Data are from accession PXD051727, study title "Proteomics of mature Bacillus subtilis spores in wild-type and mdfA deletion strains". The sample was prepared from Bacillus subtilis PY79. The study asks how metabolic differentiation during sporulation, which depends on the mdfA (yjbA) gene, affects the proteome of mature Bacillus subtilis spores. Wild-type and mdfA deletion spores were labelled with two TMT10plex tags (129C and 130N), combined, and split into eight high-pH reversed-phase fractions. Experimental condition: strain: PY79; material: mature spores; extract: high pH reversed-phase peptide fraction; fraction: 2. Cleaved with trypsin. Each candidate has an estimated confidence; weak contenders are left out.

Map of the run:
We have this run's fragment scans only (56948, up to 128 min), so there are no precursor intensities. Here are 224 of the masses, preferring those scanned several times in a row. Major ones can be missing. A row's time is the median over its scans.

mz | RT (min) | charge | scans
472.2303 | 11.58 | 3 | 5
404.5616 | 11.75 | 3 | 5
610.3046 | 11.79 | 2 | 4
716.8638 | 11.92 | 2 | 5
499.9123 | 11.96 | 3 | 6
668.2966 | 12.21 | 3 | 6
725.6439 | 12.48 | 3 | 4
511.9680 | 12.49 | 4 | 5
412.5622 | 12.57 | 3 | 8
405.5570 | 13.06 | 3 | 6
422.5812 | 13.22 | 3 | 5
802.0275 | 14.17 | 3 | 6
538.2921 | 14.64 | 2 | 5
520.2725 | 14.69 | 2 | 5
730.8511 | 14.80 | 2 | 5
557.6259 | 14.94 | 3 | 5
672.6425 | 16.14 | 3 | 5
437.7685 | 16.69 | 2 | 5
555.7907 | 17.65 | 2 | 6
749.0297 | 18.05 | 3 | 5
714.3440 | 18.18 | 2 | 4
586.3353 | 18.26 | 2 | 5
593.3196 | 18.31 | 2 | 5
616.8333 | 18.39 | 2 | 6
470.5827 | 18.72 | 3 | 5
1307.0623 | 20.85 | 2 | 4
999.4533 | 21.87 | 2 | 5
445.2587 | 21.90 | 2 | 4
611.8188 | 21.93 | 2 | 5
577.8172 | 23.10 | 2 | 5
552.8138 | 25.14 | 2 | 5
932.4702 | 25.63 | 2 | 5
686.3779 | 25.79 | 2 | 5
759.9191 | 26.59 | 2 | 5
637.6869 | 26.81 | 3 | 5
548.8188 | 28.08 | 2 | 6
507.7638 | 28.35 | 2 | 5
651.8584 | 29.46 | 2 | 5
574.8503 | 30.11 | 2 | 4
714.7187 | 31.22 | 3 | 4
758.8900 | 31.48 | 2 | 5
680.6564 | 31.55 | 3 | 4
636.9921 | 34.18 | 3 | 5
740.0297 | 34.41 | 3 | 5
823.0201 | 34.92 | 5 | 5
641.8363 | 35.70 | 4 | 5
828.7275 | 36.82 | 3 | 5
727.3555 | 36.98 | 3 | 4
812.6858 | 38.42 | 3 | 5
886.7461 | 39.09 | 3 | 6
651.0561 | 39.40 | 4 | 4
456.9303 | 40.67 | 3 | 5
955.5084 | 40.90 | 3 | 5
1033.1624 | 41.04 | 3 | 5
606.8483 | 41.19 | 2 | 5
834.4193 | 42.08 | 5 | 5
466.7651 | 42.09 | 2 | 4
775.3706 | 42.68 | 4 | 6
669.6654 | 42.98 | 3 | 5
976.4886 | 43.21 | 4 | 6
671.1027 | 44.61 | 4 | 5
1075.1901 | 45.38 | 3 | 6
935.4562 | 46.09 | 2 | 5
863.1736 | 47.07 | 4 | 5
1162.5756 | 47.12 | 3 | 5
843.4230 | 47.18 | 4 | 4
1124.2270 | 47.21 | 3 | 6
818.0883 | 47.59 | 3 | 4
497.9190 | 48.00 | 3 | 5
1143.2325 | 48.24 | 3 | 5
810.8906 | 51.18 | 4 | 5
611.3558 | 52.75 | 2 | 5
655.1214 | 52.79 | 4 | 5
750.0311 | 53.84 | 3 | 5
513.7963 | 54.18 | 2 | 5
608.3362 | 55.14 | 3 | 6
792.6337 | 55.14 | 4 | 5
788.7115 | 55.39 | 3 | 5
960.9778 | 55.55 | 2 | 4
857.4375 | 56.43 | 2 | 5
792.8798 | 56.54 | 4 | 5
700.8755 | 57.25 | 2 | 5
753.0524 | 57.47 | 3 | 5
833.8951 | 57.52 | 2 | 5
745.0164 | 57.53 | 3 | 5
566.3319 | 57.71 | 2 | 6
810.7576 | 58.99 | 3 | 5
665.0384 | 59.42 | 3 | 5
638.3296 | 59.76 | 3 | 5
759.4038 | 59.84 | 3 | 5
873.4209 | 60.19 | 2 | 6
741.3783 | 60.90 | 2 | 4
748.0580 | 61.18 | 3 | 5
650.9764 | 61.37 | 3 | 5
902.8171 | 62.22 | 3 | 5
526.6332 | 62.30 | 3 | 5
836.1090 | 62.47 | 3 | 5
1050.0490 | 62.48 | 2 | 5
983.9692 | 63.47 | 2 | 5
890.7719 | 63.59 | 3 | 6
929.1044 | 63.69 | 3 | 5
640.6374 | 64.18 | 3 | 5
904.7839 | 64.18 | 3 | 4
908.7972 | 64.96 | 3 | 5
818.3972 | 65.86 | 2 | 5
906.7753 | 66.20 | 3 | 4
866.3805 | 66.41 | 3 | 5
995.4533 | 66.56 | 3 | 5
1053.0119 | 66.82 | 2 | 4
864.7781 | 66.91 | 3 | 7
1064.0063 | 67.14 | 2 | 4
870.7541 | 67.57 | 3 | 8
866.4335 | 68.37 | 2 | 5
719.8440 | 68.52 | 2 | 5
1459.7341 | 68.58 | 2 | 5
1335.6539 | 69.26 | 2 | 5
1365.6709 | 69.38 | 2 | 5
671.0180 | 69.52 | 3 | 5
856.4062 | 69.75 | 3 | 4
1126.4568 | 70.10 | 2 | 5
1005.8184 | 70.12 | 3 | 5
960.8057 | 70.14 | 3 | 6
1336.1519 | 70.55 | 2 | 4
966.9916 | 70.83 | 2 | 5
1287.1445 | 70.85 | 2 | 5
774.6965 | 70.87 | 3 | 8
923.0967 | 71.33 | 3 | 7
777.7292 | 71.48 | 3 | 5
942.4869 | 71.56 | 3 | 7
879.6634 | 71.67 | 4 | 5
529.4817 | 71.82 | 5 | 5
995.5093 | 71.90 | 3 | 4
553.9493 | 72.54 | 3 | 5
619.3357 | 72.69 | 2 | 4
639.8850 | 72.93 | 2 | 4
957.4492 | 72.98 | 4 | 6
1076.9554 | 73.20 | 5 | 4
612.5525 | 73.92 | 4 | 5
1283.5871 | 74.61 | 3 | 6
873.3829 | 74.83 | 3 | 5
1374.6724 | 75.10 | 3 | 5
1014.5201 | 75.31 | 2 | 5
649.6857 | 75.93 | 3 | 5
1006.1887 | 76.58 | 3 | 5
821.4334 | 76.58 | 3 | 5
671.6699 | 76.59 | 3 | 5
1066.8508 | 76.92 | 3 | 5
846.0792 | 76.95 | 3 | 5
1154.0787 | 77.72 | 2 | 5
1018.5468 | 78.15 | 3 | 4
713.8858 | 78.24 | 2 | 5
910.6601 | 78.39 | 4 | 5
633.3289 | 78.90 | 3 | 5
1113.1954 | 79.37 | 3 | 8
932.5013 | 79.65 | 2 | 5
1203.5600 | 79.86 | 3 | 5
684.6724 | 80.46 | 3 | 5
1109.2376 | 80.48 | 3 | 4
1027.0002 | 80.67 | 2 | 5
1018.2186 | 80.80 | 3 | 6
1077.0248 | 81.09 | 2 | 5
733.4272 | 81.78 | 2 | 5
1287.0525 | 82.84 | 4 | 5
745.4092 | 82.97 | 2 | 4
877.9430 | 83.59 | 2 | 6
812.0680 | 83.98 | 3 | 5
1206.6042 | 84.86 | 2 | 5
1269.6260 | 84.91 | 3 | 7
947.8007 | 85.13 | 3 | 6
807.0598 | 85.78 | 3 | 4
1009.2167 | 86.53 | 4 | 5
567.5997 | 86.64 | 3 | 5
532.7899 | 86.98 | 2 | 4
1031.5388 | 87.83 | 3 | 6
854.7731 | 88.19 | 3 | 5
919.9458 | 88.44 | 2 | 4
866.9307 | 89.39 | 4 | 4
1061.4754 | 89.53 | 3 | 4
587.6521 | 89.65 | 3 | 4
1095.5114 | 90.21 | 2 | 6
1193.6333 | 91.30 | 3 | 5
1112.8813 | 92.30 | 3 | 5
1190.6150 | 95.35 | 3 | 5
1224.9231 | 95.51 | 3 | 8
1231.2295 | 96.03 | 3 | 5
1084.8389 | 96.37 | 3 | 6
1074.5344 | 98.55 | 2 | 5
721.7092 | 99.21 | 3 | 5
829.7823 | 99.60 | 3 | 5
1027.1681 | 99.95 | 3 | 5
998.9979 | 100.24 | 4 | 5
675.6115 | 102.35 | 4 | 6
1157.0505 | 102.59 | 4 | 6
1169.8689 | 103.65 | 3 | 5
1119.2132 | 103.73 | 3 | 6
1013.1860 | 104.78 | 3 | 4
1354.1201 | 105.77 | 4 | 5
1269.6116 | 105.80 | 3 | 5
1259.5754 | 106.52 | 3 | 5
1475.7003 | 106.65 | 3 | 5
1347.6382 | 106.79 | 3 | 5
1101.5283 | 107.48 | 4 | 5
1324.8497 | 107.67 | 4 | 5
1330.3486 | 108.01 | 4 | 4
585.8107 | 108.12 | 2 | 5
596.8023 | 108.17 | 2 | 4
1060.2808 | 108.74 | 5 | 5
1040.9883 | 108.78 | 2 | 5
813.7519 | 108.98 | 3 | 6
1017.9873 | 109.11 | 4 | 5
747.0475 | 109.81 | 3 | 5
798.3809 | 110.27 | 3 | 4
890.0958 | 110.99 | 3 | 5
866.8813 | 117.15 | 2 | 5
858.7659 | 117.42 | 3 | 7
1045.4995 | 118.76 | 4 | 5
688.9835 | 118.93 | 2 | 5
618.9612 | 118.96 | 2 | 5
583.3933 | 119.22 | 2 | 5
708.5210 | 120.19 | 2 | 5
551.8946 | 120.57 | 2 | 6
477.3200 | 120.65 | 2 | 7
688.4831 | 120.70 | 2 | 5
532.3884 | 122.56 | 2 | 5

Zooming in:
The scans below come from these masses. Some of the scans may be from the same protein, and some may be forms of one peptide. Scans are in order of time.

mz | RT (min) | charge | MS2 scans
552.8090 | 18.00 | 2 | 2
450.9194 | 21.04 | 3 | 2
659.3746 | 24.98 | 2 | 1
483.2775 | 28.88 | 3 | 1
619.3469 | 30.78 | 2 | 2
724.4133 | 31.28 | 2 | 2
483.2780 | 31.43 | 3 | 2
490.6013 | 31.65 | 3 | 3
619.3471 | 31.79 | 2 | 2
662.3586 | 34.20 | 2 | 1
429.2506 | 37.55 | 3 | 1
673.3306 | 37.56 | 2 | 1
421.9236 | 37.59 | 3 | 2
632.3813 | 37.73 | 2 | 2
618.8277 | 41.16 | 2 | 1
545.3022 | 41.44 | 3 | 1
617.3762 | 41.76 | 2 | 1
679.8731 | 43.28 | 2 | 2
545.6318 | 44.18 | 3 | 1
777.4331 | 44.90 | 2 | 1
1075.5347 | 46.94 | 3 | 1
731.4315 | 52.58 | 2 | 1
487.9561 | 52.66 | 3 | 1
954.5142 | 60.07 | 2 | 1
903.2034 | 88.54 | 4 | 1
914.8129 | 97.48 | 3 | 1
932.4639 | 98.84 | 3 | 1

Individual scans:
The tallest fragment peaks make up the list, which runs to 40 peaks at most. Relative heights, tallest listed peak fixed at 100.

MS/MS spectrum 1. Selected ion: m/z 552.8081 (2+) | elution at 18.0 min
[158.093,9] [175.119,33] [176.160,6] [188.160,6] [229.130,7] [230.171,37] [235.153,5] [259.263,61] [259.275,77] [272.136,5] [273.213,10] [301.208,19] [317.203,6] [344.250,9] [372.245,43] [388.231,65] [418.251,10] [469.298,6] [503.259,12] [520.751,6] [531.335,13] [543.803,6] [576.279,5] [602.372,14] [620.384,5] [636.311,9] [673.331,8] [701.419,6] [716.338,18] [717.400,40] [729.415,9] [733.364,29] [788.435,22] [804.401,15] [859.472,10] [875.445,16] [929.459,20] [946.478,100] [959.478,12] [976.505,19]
Proposed peptide: [+229.1629]-AAPPYSNR
Posterior probability: 90%
Also possible: nothing close
Matched peaks: 158.093 y1-17, 175.119 y1, 230.171 tag ion, 272.136 y2-17, 273.213 a1, 301.208 b1, 344.250 a2, 372.245 b2, 469.298 b3, 543.803 parent-18(2+), 636.311 y5, 701.419 a5, 716.338 y6-17, 729.415 b5, 733.364 y6, 804.401 y7

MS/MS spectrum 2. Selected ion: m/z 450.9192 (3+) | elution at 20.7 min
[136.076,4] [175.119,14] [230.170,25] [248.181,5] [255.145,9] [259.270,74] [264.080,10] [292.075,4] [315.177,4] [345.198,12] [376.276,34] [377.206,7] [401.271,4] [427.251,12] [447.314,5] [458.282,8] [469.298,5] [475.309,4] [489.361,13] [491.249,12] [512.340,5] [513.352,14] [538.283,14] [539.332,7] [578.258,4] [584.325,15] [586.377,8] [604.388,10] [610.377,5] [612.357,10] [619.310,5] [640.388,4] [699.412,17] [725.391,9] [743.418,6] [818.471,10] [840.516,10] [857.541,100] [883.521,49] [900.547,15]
Proposed peptide: [+229.1629]-M[+15.9949]NQQDIK[+229.1629]
Posterior probability: 99%
Also possible: nothing close
Matched peaks: 230.170 tag ion, 376.276 y1, 377.206 b1, 427.251 b2-64, 489.361 y2, 491.249 b2, 586.377 y3-18, 604.388 y3, 619.310 b3

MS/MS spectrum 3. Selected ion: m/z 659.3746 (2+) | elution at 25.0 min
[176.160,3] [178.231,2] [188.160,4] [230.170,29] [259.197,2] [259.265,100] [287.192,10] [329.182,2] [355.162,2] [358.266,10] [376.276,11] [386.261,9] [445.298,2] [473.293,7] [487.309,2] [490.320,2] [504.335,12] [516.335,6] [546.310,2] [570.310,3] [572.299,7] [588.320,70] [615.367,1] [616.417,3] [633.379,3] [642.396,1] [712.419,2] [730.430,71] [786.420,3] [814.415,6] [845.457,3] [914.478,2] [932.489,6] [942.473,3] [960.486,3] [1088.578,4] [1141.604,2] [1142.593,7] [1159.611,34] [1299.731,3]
Proposed peptide: [+229.1629]-GVSDPEQK[+229.1629]
Posterior probability: 99%
Also possible: nothing close
Matched peaks: 230.170 tag ion, 259.197 a1, 287.192 b1, 355.162 internal PEQ, 358.266 a2, 376.276 y1, 386.261 b2, 445.298 a3, 473.293 b3, 487.309 y2-17, 504.335 y2, 570.310 b4-18, 588.320 b4, 615.367 y3-18, 633.379 y3, 712.419 y4-18, 730.430 y4, 786.420 a6, 814.415 b6, 845.457 y5, 914.478 y6-18, 932.489 y6, 942.473 b7

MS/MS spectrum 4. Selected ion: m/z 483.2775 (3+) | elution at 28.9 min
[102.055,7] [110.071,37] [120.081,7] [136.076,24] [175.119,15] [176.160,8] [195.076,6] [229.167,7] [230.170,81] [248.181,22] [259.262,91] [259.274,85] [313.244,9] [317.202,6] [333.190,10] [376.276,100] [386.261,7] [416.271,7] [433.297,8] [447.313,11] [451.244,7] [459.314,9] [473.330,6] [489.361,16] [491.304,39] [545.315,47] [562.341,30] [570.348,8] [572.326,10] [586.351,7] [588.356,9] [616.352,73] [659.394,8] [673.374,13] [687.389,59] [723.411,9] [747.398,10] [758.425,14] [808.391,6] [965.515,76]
Proposed peptide: [+229.1629]-SVEAAAQADK[+229.1629]
Posterior probability: 99%
Also possible: nothing close
Matched peaks: 102.055 imm. E, 230.170 tag ion, 317.202 b1, 376.276 y1, 416.271 b2, 491.304 y2, 545.315 b3, 562.341 y3, 588.356 a4, 616.352 b4, 659.394 a5, 673.374 y4-17, 687.389 b5, 758.425 b6

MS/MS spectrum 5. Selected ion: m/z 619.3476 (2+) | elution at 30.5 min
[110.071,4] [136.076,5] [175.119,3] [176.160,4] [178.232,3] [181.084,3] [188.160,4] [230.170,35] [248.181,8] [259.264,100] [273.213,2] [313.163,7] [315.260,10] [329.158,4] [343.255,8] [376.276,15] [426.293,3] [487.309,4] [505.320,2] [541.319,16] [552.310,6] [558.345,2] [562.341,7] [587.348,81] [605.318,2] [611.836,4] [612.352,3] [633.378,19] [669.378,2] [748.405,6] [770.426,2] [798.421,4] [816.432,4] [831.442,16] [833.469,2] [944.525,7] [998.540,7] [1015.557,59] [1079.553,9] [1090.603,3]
Proposed peptide: [+229.1629]-LM[+15.9949]N[+0.9840]AGEK[+229.1629]
Posterior probability: 99%
Also possible: nothing close
Matched peaks: 230.170 tag ion, 315.260 a1, 343.255 b1, 376.276 y1, 426.293 b2-64, 487.309 y2-18, 505.320 y2, 541.319 b3-64, 562.341 y3, 587.348 parent-64(2+), 605.318 b3, 612.352 b4-64, 633.378 y4, 669.378 b5-64, 748.405 y5, 798.421 b6-64, 831.442 y6-64

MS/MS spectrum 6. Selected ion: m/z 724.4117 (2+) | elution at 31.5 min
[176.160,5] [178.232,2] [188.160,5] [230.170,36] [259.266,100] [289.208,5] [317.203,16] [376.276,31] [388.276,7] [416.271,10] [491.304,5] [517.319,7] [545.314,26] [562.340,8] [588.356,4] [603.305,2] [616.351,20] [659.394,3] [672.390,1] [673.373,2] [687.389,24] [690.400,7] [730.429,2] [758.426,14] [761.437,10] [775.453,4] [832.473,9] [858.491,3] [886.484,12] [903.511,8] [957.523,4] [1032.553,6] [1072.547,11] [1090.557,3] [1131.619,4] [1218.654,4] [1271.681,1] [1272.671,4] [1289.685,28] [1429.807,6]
Same neutral mass as scan 4, in a different charge state, but 3 min later. The peaks in common include scan 4's b2, b3, b4, b5, b6, y1, y2 and y3.
Proposed peptide: [+229.1629]-SVEAAAQADK[+229.1629]
Posterior probability: 99%
Also possible: nothing close
Matched peaks: 230.170 tag ion, 289.208 a1, 317.203 b1, 376.276 y1, 388.276 a2, 416.271 b2, 491.304 y2, 517.319 a3, 545.314 b3, 562.340 y3, 588.356 a4, 616.351 b4, 659.394 a5, 672.390 y4-18, 673.373 y4-17, 687.389 b5, 690.400 y4, 730.429 a6, 758.426 b6, 761.437 y5, 832.473 y6, 858.491 a7, 886.484 b7, 903.511 y7, 957.523 b8, 1032.553 y8, 1072.547 b9, 1131.619 y9

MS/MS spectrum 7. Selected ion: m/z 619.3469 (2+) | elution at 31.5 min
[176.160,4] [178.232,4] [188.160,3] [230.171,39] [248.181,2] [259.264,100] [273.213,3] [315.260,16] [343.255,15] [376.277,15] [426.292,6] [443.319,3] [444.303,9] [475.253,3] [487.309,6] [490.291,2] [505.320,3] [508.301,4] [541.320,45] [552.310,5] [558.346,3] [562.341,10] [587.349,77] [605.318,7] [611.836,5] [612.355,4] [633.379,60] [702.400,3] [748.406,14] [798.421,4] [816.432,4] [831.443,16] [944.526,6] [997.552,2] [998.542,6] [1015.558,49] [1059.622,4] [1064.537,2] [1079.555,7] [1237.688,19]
The same precursor as scan 5. The peaks in common include that scan's b1, b3, y1, y2, y3, y4 and y5.
Proposed peptide: [+229.1629]-LM[+15.9949]N[+0.9840]AGEK[+229.1629]
Posterior probability: 99%
Also possible: nothing close
Matched peaks: 230.171 tag ion, 315.260 a1, 343.255 b1, 376.277 y1, 426.292 b2-64, 487.309 y2-18, 490.291 b2, 505.320 y2, 541.320 b3-64, 562.341 y3, 587.349 parent-64(2+), 605.318 b3, 612.355 b4-64, 633.379 y4, 748.406 y5, 798.421 b6-64, 831.443 y6-64, 1237.688 parent

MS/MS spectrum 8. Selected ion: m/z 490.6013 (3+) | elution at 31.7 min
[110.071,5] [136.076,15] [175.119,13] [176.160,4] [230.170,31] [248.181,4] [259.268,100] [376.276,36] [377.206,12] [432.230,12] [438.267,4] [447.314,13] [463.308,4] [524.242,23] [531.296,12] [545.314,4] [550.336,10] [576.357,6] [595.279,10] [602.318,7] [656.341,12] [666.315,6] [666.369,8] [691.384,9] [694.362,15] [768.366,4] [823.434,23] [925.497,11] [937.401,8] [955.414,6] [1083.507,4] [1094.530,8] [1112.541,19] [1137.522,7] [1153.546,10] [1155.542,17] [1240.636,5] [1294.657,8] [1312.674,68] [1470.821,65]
Proposed peptide: no reliable match

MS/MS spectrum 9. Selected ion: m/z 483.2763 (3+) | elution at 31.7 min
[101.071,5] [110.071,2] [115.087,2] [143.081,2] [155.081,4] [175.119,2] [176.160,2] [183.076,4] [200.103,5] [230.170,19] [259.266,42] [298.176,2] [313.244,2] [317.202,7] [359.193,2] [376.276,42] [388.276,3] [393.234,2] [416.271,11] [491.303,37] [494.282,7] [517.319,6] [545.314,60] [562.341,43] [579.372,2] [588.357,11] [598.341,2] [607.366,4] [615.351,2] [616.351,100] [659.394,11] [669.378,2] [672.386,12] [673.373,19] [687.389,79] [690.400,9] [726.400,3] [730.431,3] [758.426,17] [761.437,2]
Same neutral mass as scan 6, in a different charge state and at about the same time. Shared peaks include scan 6's b4, b5, b6, y1, y2, y3, y4 and y5.
Proposed peptide: [+229.1629]-SVEAAAQADK[+229.1629]
Posterior probability: 99%
Also possible: nothing close
Matched peaks: 101.071 imm. Q, 115.087 internal AA-28, 143.081 internal AA, 200.103 internal AQ, 230.170 tag ion, 317.202 b1, 376.276 y1, 388.276 a2, 416.271 b2, 491.303 y2, 517.319 a3, 545.314 b3, 562.341 y3, 588.357 a4, 598.341 b4-18, 616.351 b4, 659.394 a5, 669.378 b5-18, 672.386 y4-18, 673.373 y4-17, 687.389 b5, 690.400 y4, 730.431 a6, 758.426 b6, 761.437 y5

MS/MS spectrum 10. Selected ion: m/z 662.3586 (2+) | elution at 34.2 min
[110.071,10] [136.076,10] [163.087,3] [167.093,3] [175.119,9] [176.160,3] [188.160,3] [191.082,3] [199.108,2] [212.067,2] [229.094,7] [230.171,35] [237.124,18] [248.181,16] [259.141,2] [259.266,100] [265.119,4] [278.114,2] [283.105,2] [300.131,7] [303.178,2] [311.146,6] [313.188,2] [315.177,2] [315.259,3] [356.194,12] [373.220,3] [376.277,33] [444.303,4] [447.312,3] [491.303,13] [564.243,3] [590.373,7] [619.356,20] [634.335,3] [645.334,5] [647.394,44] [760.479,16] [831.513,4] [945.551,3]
Proposed peptide: TYNNAIGVDK[+229.1629]
Posterior probability: 99%
Also possible: nothing close
Matched peaks: 136.076 imm. Y, 230.171 tag ion, 237.124 a2, 265.119 b2, 300.131 internal NNA, 356.194 internal NAIG, 376.277 y1, 491.303 y2, 564.243 b5, 590.373 y3, 647.394 y4, 760.479 y5, 831.513 y6, 945.551 y7

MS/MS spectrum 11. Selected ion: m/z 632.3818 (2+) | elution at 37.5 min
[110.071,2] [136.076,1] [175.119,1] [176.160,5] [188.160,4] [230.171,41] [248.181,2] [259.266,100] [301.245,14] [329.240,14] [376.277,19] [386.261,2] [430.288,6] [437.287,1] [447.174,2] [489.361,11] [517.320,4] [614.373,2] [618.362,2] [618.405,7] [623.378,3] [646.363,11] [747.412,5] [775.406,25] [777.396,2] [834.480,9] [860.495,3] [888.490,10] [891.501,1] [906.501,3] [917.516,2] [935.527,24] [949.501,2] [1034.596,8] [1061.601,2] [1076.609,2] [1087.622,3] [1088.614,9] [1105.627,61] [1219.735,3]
Proposed peptide: [+229.1629]-VTSEEIK[+229.1629]
Posterior probability: 99%
Also possible: nothing close
Matched peaks: 230.171 tag ion, 301.245 a1, 329.240 b1, 376.277 y1, 430.288 b2, 447.174 internal TSEE, 489.361 y2, 517.320 b3, 618.405 y3, 623.378 parent-18(2+), 646.363 b4, 747.412 a5, 775.406 b5, 834.480 y5, 860.495 a6, 888.490 b6, 917.516 y6-18, 935.527 y6

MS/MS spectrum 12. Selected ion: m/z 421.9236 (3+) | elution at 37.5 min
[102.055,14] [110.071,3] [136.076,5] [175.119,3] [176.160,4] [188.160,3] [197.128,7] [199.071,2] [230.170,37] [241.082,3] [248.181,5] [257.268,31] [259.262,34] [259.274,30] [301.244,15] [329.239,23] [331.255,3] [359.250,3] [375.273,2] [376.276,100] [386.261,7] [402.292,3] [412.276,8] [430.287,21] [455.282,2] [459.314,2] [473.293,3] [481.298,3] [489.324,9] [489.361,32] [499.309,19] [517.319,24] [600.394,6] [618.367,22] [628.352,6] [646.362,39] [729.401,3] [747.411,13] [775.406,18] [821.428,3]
The same neutral mass as scan 11, at another charge and at about the same time. Shared peaks include that scan's b1, b2, b3, b4, b5, y1 and y2.
Proposed peptide: [+229.1629]-VTSEEIK[+229.1629]
Posterior probability: 99%
Also possible: nothing close
Matched peaks: 102.055 imm. E, 230.170 tag ion, 301.244 a1, 329.239 b1, 359.250 y1-17, 376.276 y1, 402.292 a2, 412.276 b2-18, 430.287 b2, 489.324 a3, 489.361 y2, 499.309 b3-18, 517.319 b3, 600.394 y3-18, 618.367 a4, 628.352 b4-18, 646.362 b4, 747.411 a5, 775.406 b5

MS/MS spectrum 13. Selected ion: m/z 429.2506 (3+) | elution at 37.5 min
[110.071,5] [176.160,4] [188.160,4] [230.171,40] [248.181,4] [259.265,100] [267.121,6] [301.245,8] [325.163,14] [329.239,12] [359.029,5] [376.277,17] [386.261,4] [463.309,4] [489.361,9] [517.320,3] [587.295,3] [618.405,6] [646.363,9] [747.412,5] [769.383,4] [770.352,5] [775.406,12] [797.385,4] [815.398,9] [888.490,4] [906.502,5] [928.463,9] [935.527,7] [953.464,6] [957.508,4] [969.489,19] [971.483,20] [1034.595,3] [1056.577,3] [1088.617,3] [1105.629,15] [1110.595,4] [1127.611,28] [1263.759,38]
Proposed peptide: [+229.1629]-VTSEEIK[+229.1629] and a sodium ion in place of a proton (+21.982 Da), position not fixed by the fragments
Posterior probability: 40%
Also possible: nothing close
Matched peaks: 230.171 tag ion, 301.245 a1, 329.239 b1, 376.277 y1, 489.361 y2, 517.320 b3, 646.363 b4, 797.385 b5, 957.508 y6

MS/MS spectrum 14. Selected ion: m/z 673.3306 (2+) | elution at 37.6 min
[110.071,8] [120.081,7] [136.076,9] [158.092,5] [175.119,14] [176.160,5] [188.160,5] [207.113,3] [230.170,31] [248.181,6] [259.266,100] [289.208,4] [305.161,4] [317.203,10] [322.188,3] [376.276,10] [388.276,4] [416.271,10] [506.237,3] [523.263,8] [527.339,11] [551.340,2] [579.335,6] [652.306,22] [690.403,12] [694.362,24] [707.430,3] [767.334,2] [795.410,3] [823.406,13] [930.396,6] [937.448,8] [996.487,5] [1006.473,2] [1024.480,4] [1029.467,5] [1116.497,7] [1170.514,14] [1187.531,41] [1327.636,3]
Proposed peptide: [+229.1629]-SVYDENSFR
Posterior probability: 99%
Also possible: nothing close
Matched peaks: 120.081 imm. F, 136.076 imm. Y, 158.092 y1-17, 175.119 y1, 230.170 tag ion, 289.208 a1, 305.161 y2-17, 317.203 b1, 322.188 y2, 388.276 a2, 416.271 b2, 506.237 y4-17, 523.263 y4, 551.340 a3, 579.335 b3, 652.306 y5, 694.362 b4, 767.334 y6, 795.410 a5, 823.406 b5, 930.396 y7, 937.448 b6, 996.487 a7, 1006.473 b7-18, 1024.480 b7, 1029.467 y8

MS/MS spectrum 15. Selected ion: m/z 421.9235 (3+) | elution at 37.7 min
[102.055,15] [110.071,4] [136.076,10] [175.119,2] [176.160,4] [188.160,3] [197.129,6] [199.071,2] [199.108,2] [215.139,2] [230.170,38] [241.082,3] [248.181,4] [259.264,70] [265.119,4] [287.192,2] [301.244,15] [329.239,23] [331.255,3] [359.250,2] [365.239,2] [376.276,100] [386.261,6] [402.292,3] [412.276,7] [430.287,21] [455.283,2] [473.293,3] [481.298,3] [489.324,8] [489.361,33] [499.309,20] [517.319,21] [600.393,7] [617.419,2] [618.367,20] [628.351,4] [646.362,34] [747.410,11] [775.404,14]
The same precursor as scan 12 and at about the same time. Shared peaks include that scan's b1, b2, b3, b4, b5, y1 and y2.
Proposed peptide: [+229.1629]-VTSEEIK[+229.1629]
Posterior probability: 99%
Also possible: nothing close
Matched peaks: 102.055 imm. E, 230.170 tag ion, 301.244 a1, 329.239 b1, 359.250 y1-17, 376.276 y1, 402.292 a2, 412.276 b2-18, 430.287 b2, 489.324 a3, 489.361 y2, 499.309 b3-18, 517.319 b3, 600.393 y3-18, 618.367 a4, 628.351 b4-18, 646.362 b4, 747.410 a5, 775.404 b5

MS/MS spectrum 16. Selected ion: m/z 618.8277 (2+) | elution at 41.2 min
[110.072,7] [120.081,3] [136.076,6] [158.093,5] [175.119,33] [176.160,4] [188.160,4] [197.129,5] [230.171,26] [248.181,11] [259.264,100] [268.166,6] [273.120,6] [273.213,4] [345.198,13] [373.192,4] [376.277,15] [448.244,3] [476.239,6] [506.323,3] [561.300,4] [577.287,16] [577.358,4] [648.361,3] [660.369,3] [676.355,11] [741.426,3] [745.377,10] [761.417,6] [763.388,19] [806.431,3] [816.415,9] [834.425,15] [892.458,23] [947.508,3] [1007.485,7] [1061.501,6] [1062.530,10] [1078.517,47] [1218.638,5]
Proposed peptide: [+229.1629]-DMTVSAIDR
Posterior probability: 99%
Also possible: nothing close
Matched peaks: 158.093 y1-17, 175.119 y1, 230.171 tag ion, 273.120 y2-17, 345.198 b1, 448.244 a2, 476.239 b2, 561.300 y5, 577.287 b3, 648.361 a4, 660.369 y6, 676.355 b4, 745.377 b5-18, 761.417 y7, 763.388 b5, 806.431 a6, 816.415 b6-18, 834.425 b6, 892.458 y8, 947.508 b7, 1062.530 b8

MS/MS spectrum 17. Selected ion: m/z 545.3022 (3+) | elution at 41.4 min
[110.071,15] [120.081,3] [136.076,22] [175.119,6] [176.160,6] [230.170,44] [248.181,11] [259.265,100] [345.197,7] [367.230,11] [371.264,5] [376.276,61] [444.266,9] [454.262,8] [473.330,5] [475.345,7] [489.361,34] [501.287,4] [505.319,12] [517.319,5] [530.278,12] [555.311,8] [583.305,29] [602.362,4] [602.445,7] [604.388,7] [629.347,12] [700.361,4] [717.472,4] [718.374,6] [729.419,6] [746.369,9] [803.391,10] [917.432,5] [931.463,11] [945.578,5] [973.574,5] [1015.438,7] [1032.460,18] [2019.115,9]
Proposed peptide: [+229.1629]-HSEYGNDLLK[+229.1629]
Posterior probability: 99%
Also possible: nothing close
Matched peaks: 110.071 imm. H, 136.076 imm. Y, 230.170 tag ion, 367.230 b1, 376.276 y1, 454.262 b2, 489.361 y2, 555.311 a3, 583.305 b3, 602.445 y3, 717.472 y4, 718.374 a4, 746.369 b4, 803.391 b5, 917.432 b6, 1015.438 b7-17, 1032.460 b7

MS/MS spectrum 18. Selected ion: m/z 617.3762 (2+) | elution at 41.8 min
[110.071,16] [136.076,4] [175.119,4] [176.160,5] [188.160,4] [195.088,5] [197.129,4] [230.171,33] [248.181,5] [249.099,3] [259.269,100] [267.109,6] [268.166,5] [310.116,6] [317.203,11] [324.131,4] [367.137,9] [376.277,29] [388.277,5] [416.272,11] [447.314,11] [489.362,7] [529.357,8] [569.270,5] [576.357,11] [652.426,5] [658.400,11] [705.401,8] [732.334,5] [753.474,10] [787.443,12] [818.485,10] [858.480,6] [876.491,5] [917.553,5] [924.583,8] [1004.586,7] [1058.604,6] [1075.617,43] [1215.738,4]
Proposed peptide: [+229.1629]-SVLEEAK[+229.1629]
Posterior probability: 99%
Also possible: nothing close
Matched peaks: 230.171 tag ion, 317.203 b1, 376.277 y1, 388.277 a2, 416.272 b2, 447.314 y2, 529.357 b3, 576.357 y3, 658.400 b4, 705.401 y4, 787.443 b5, 818.485 y5, 858.480 b6, 917.553 y6

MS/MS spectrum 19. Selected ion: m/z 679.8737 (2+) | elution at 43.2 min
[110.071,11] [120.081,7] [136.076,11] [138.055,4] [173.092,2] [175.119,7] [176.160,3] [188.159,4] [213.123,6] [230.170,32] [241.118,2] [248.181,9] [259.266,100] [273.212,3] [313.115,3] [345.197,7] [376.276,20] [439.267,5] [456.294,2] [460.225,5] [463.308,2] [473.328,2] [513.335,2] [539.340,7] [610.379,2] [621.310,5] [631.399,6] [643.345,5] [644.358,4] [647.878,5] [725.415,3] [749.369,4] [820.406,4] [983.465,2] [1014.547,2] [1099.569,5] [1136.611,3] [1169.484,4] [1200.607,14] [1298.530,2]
Proposed peptide: [+229.1629]-DFEQAYK[+229.1629]
Posterior probability: 99%
Also possible: nothing close
Matched peaks: 120.081 imm. F, 136.076 imm. Y, 230.170 tag ion, 345.197 b1, 376.276 y1, 539.340 y2, 610.379 y3, 621.310 b3, 749.369 b4, 820.406 b5, 983.465 b6, 1014.547 y6

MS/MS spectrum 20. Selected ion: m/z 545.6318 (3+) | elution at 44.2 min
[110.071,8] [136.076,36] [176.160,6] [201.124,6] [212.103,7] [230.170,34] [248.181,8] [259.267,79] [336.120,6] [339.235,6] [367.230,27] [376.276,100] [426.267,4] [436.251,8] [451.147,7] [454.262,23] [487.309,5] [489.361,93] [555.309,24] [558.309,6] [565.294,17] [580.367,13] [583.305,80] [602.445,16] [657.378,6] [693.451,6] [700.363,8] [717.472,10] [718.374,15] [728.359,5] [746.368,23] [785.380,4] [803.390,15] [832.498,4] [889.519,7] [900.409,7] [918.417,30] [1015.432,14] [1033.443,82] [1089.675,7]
Against scan 17, this peptide measures about 0.99 Da heavier. The peaks in common include that scan's b2, b3, b4, b5, y1, y2, y3 and y4. Moved by the same mass: scan 17's b6 to 918.417, b7 to 1033.443.
Proposed peptide: [+229.1629]-HSEYGN[+0.9840]DLLK[+229.1629]
Posterior probability: 99%
Also possible: nothing close
Matched peaks: 110.071 imm. H, 136.076 imm. Y, 230.170 tag ion, 336.120 internal YGN[+0.9840], 339.235 a1, 367.230 b1, 376.276 y1, 426.267 a2, 436.251 b2-18, 451.147 internal YGN[+0.9840]D, 454.262 b2, 489.361 y2, 555.309 a3, 565.294 b3-18, 583.305 b3, 602.445 y3, 717.472 y4, 718.374 a4, 728.359 b4-18, 746.368 b4, 785.380 b5-18, 803.390 b5, 832.498 y5, 889.519 y6, 900.409 b6-18, 918.417 b6, 1015.432 b7-18, 1033.443 b7

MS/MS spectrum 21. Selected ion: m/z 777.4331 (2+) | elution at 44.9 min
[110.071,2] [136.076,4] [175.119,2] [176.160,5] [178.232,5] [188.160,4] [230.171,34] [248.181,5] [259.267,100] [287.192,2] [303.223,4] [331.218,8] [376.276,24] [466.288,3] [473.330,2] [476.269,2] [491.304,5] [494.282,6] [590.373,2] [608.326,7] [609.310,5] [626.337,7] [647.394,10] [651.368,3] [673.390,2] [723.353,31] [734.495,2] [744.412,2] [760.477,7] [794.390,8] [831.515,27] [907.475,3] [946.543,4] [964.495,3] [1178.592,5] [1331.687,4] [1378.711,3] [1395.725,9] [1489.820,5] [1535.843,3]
Relative to scan 10, this peptide measures about 230.15 Da heavier. Shared peaks include scan 10's y1, y2, y3, y4, y5 and y6. Shifted by that mass: that scan's b5 to 794.390.
Proposed peptide: [+229.1629]-TYNN[+0.9840]AIGVDK[+229.1629]
Posterior probability: 98%
Also possible: nothing close
Matched peaks: 136.076 imm. Y, 230.171 tag ion, 303.223 a1, 331.218 b1, 376.276 y1, 466.288 a2, 476.269 b2-18, 491.304 y2, 494.282 b2, 590.373 y3, 608.326 b3, 647.394 y4, 723.353 b4, 760.477 y5, 794.390 b5, 831.515 y6, 907.475 b6, 946.543 y7, 964.495 b7, 1178.592 b9

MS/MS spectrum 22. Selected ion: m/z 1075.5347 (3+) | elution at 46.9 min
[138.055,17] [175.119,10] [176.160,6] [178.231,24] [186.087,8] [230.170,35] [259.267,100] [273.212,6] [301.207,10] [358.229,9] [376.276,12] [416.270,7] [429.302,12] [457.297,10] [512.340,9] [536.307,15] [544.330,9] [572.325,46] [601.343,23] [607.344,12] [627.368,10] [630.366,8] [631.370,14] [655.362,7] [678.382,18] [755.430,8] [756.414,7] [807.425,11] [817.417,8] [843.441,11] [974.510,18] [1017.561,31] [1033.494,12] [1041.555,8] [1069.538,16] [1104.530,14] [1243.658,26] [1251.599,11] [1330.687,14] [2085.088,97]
Proposed peptide: QQGK[+229.1629]STGLVATSEINHATPAAYGAHNESR
Posterior probability: 60%
Also possible: [+229.1629]-ADK[+229.1629]GIYDDQEEYFHDMAQAYK[+229.1629] (5%)
Another sequence also explains some of the peaks.
Matched peaks (best match): 175.119 y1, 230.170 tag ion, 1069.538 parent-18(3+)

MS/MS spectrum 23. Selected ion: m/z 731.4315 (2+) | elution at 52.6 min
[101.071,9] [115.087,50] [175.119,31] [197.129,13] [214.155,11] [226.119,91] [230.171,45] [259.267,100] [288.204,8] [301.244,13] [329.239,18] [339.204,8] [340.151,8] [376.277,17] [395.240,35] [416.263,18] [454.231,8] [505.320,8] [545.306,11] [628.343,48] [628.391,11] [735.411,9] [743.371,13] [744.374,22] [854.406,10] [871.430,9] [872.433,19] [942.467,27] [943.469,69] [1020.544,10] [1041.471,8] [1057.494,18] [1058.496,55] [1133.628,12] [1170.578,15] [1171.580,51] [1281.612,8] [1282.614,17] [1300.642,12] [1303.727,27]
Proposed peptide: [+229.1629]-VLGEVTEEK[+229.1629]
Posterior probability: 90%
Also possible: nothing close
Matched peaks: 230.171 tag ion, 301.244 a1, 329.239 b1, 376.277 y1, 505.320 y2, 628.391 b4, 735.411 y4, 1020.544 y7, 1133.628 y8

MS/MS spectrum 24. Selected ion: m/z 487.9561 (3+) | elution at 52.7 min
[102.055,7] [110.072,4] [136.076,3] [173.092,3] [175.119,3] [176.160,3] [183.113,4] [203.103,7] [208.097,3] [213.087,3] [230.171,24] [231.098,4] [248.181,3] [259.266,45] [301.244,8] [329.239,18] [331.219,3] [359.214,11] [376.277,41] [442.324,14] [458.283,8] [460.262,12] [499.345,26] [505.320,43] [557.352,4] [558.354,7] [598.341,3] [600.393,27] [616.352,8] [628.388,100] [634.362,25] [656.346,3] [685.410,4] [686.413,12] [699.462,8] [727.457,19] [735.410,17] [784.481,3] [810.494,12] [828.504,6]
The same neutral mass as scan 23, at another charge and at about the same time. Shared peaks include scan 23's b1, b4, y1, y2 and y4.
Proposed peptide: [+229.1629]-VLGEVTEEK[+229.1629]
Posterior probability: 99%
Also possible: nothing close
Matched peaks: 102.055 imm. E, 203.103 internal TE-28, 213.087 internal TE-18, 230.171 tag ion, 231.098 internal TE, 301.244 a1, 329.239 b1, 376.277 y1, 442.324 b2, 499.345 b3, 505.320 y2, 600.393 a4, 616.352 y3-18, 628.388 b4, 634.362 y3, 699.462 a5, 727.457 b5, 735.410 y4, 810.494 b6-18, 828.504 b6

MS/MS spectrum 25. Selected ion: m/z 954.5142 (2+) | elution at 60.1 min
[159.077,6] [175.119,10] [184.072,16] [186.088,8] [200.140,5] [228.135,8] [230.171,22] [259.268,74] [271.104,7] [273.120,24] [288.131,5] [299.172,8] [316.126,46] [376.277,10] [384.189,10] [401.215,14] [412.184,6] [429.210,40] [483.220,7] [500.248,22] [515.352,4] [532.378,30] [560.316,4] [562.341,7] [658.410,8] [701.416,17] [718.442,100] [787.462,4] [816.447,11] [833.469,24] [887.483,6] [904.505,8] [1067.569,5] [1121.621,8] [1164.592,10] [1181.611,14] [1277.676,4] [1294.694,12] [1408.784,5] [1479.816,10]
Proposed peptide: unidentified

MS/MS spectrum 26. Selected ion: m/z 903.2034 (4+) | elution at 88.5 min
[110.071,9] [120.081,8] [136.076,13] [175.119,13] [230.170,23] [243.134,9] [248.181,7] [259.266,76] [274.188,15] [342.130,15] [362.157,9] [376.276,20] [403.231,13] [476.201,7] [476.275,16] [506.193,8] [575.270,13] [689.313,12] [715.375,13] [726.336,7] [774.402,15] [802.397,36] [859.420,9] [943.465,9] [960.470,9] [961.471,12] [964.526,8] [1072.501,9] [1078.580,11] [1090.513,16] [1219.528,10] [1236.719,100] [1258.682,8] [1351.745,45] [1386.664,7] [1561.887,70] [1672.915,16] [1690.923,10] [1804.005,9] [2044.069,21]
Proposed peptide: SHHNVGGLPEDM[+15.9949]QFELIEPLNTLFK[+229.1629]DEVR
Posterior probability: 90%
Also possible: nothing close
Matched peaks: 110.071 imm. H, 120.081 imm. F, 175.119 y1, 230.170 tag ion, 274.188 y2, 342.130 internal PED, 362.157 b3, 403.231 y3, 476.201 b4, 575.270 b5, 689.313 b7, 774.402 a8, 802.397 b8, 1236.719 y8, 1672.915 y12-17

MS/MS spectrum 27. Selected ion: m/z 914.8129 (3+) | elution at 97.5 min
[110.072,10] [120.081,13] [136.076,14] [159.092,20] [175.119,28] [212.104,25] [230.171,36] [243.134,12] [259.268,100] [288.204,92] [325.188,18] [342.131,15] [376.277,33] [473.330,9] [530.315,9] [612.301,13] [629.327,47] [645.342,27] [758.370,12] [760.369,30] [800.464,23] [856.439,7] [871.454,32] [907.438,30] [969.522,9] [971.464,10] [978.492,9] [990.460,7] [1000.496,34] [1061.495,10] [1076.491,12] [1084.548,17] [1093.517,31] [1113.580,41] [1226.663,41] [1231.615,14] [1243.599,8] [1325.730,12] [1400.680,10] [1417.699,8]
Proposed peptide: WFDGK[+229.1629]DDPNLVILEIEPEDIR
Posterior probability: 99%
Also possible: nothing close
Matched peaks: 120.081 imm. F, 159.092 imm. W, 175.119 y1, 212.104 internal PN, 230.171 tag ion, 243.134 internal LE, 288.204 y2, 325.188 internal PNL, 342.131 internal PED, 530.315 internal DGK[+229.1629], 612.301 y5-17, 629.327 y5, 645.342 internal DGK[+229.1629]D, 758.370 y6, 871.454 y7, 978.492 b6, 1000.496 y8, 1076.491 b7-17, 1093.517 b7, 1113.580 y9, 1226.663 y10, 1325.730 y11, 1400.680 b10-17, 1417.699 b10

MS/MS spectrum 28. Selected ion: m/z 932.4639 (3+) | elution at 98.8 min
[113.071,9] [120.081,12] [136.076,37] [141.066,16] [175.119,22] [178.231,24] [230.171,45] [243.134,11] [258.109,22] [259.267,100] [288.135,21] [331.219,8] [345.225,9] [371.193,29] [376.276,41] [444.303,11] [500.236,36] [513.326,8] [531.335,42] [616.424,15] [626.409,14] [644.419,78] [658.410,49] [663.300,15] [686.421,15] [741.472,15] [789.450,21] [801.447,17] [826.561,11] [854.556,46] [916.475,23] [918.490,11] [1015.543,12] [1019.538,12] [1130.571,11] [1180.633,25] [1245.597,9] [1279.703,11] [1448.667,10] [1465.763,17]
Proposed peptide: [+229.1629]-TLSLPLYPSM[+15.9949]SDDDVDDVIEAVR
Posterior probability: 99%
Also possible: nothing close
Matched peaks: 136.076 imm. Y, 175.119 y1, 230.171 tag ion, 243.134 internal IE, 331.219 b1, 345.225 y3, 444.303 b2, 513.326 b3-18, 531.335 b3, 616.424 a4, 626.409 b4-18, 644.419 b4, 686.421 y6, 741.472 b5, 801.447 y7, 826.561 a6, 854.556 b6, 916.475 y8, 1015.543 y9, 1130.571 y10, 1245.597 y11

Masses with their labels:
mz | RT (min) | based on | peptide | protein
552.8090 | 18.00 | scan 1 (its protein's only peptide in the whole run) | [+229.1629]-AAPPYSNR | yutH (rests on one peptide)
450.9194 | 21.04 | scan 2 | [+229.1629]-M[+15.9949]NQQDIK[+229.1629] | ydaG
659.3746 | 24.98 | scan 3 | [+229.1629]-GVSDPEQK[+229.1629] | guaA
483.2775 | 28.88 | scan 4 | [+229.1629]-SVEAAAQADK[+229.1629] | phoA
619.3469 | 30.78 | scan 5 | [+229.1629]-LM[+15.9949]N[+0.9840]AGEK[+229.1629] | ydaG
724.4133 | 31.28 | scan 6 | [+229.1629]-SVEAAAQADK[+229.1629] | phoA
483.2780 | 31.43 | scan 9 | [+229.1629]-SVEAAAQADK[+229.1629] | phoA
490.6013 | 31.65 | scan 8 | no label | -
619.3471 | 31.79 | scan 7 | [+229.1629]-LM[+15.9949]N[+0.9840]AGEK[+229.1629] | ydaG
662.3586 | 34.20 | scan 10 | TYNNAIGVDK[+229.1629] | phoA
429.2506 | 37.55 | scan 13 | [+229.1629]-VTSEEIK[+229.1629] + a sodium ion in place of a proton (+21.982 Da) (site open) (only a guess) | phoA, if the peptide is right
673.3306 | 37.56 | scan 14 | [+229.1629]-SVYDENSFR | guaA
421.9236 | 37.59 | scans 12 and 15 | [+229.1629]-VTSEEIK[+229.1629] | phoA
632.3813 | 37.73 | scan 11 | [+229.1629]-VTSEEIK[+229.1629] | phoA
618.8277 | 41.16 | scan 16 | [+229.1629]-DMTVSAIDR | phoA
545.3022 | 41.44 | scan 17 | [+229.1629]-HSEYGNDLLK[+229.1629] | guaA
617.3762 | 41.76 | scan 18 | [+229.1629]-SVLEEAK[+229.1629] | phoA
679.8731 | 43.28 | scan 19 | [+229.1629]-DFEQAYK[+229.1629] | phoA (or a close relative)
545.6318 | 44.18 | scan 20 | [+229.1629]-HSEYGN[+0.9840]DLLK[+229.1629] | guaA
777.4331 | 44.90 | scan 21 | [+229.1629]-TYNN[+0.9840]AIGVDK[+229.1629] | phoA
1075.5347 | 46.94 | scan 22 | QQGK[+229.1629]STGLVATSEINHATPAAYGAHNESR (uncertain) | phoA, if the peptide is right
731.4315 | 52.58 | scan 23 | [+229.1629]-VLGEVTEEK[+229.1629] | guaA
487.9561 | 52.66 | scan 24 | [+229.1629]-VLGEVTEEK[+229.1629] | guaA
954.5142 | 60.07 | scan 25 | no label | -
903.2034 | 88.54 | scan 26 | SHHNVGGLPEDM[+15.9949]QFELIEPLNTLFK[+229.1629]DEVR | guaA
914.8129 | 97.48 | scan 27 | WFDGK[+229.1629]DDPNLVILEIEPEDIR | ydaG
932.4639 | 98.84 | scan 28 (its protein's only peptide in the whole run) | [+229.1629]-TLSLPLYPSM[+15.9949]SDDDVDDVIEAVR | spsC (rests on one peptide)

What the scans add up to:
- Scans 2, 5, 7 and 27: 3 peptides of General stress protein 26 (ydaG, P80238). These scans cover residues 1-7 and 106-133 of its 140 residues.
- Scans 3, 14, 17, 20, 23, 24 and 26: 5 peptides of GMP synthase [glutamine-hydrolyzing] (guaA, P29727). These scans cover residues 61-69, 177-186, 291-298, 345-373 and 400-408 of its 513 residues.
- Scans 4, 6, 9, 10, 11, 12, 15, 16, 18, 19 and 21: 6 peptides of Alkaline phosphatase 4 (phoA, P19406). These scans cover residues 121-130, 137-143, 261-269, 304-310 and 382-398 of its 461 residues. 1 of the peptides could also come from a close relative. Scans 13 and 22 may belong here too.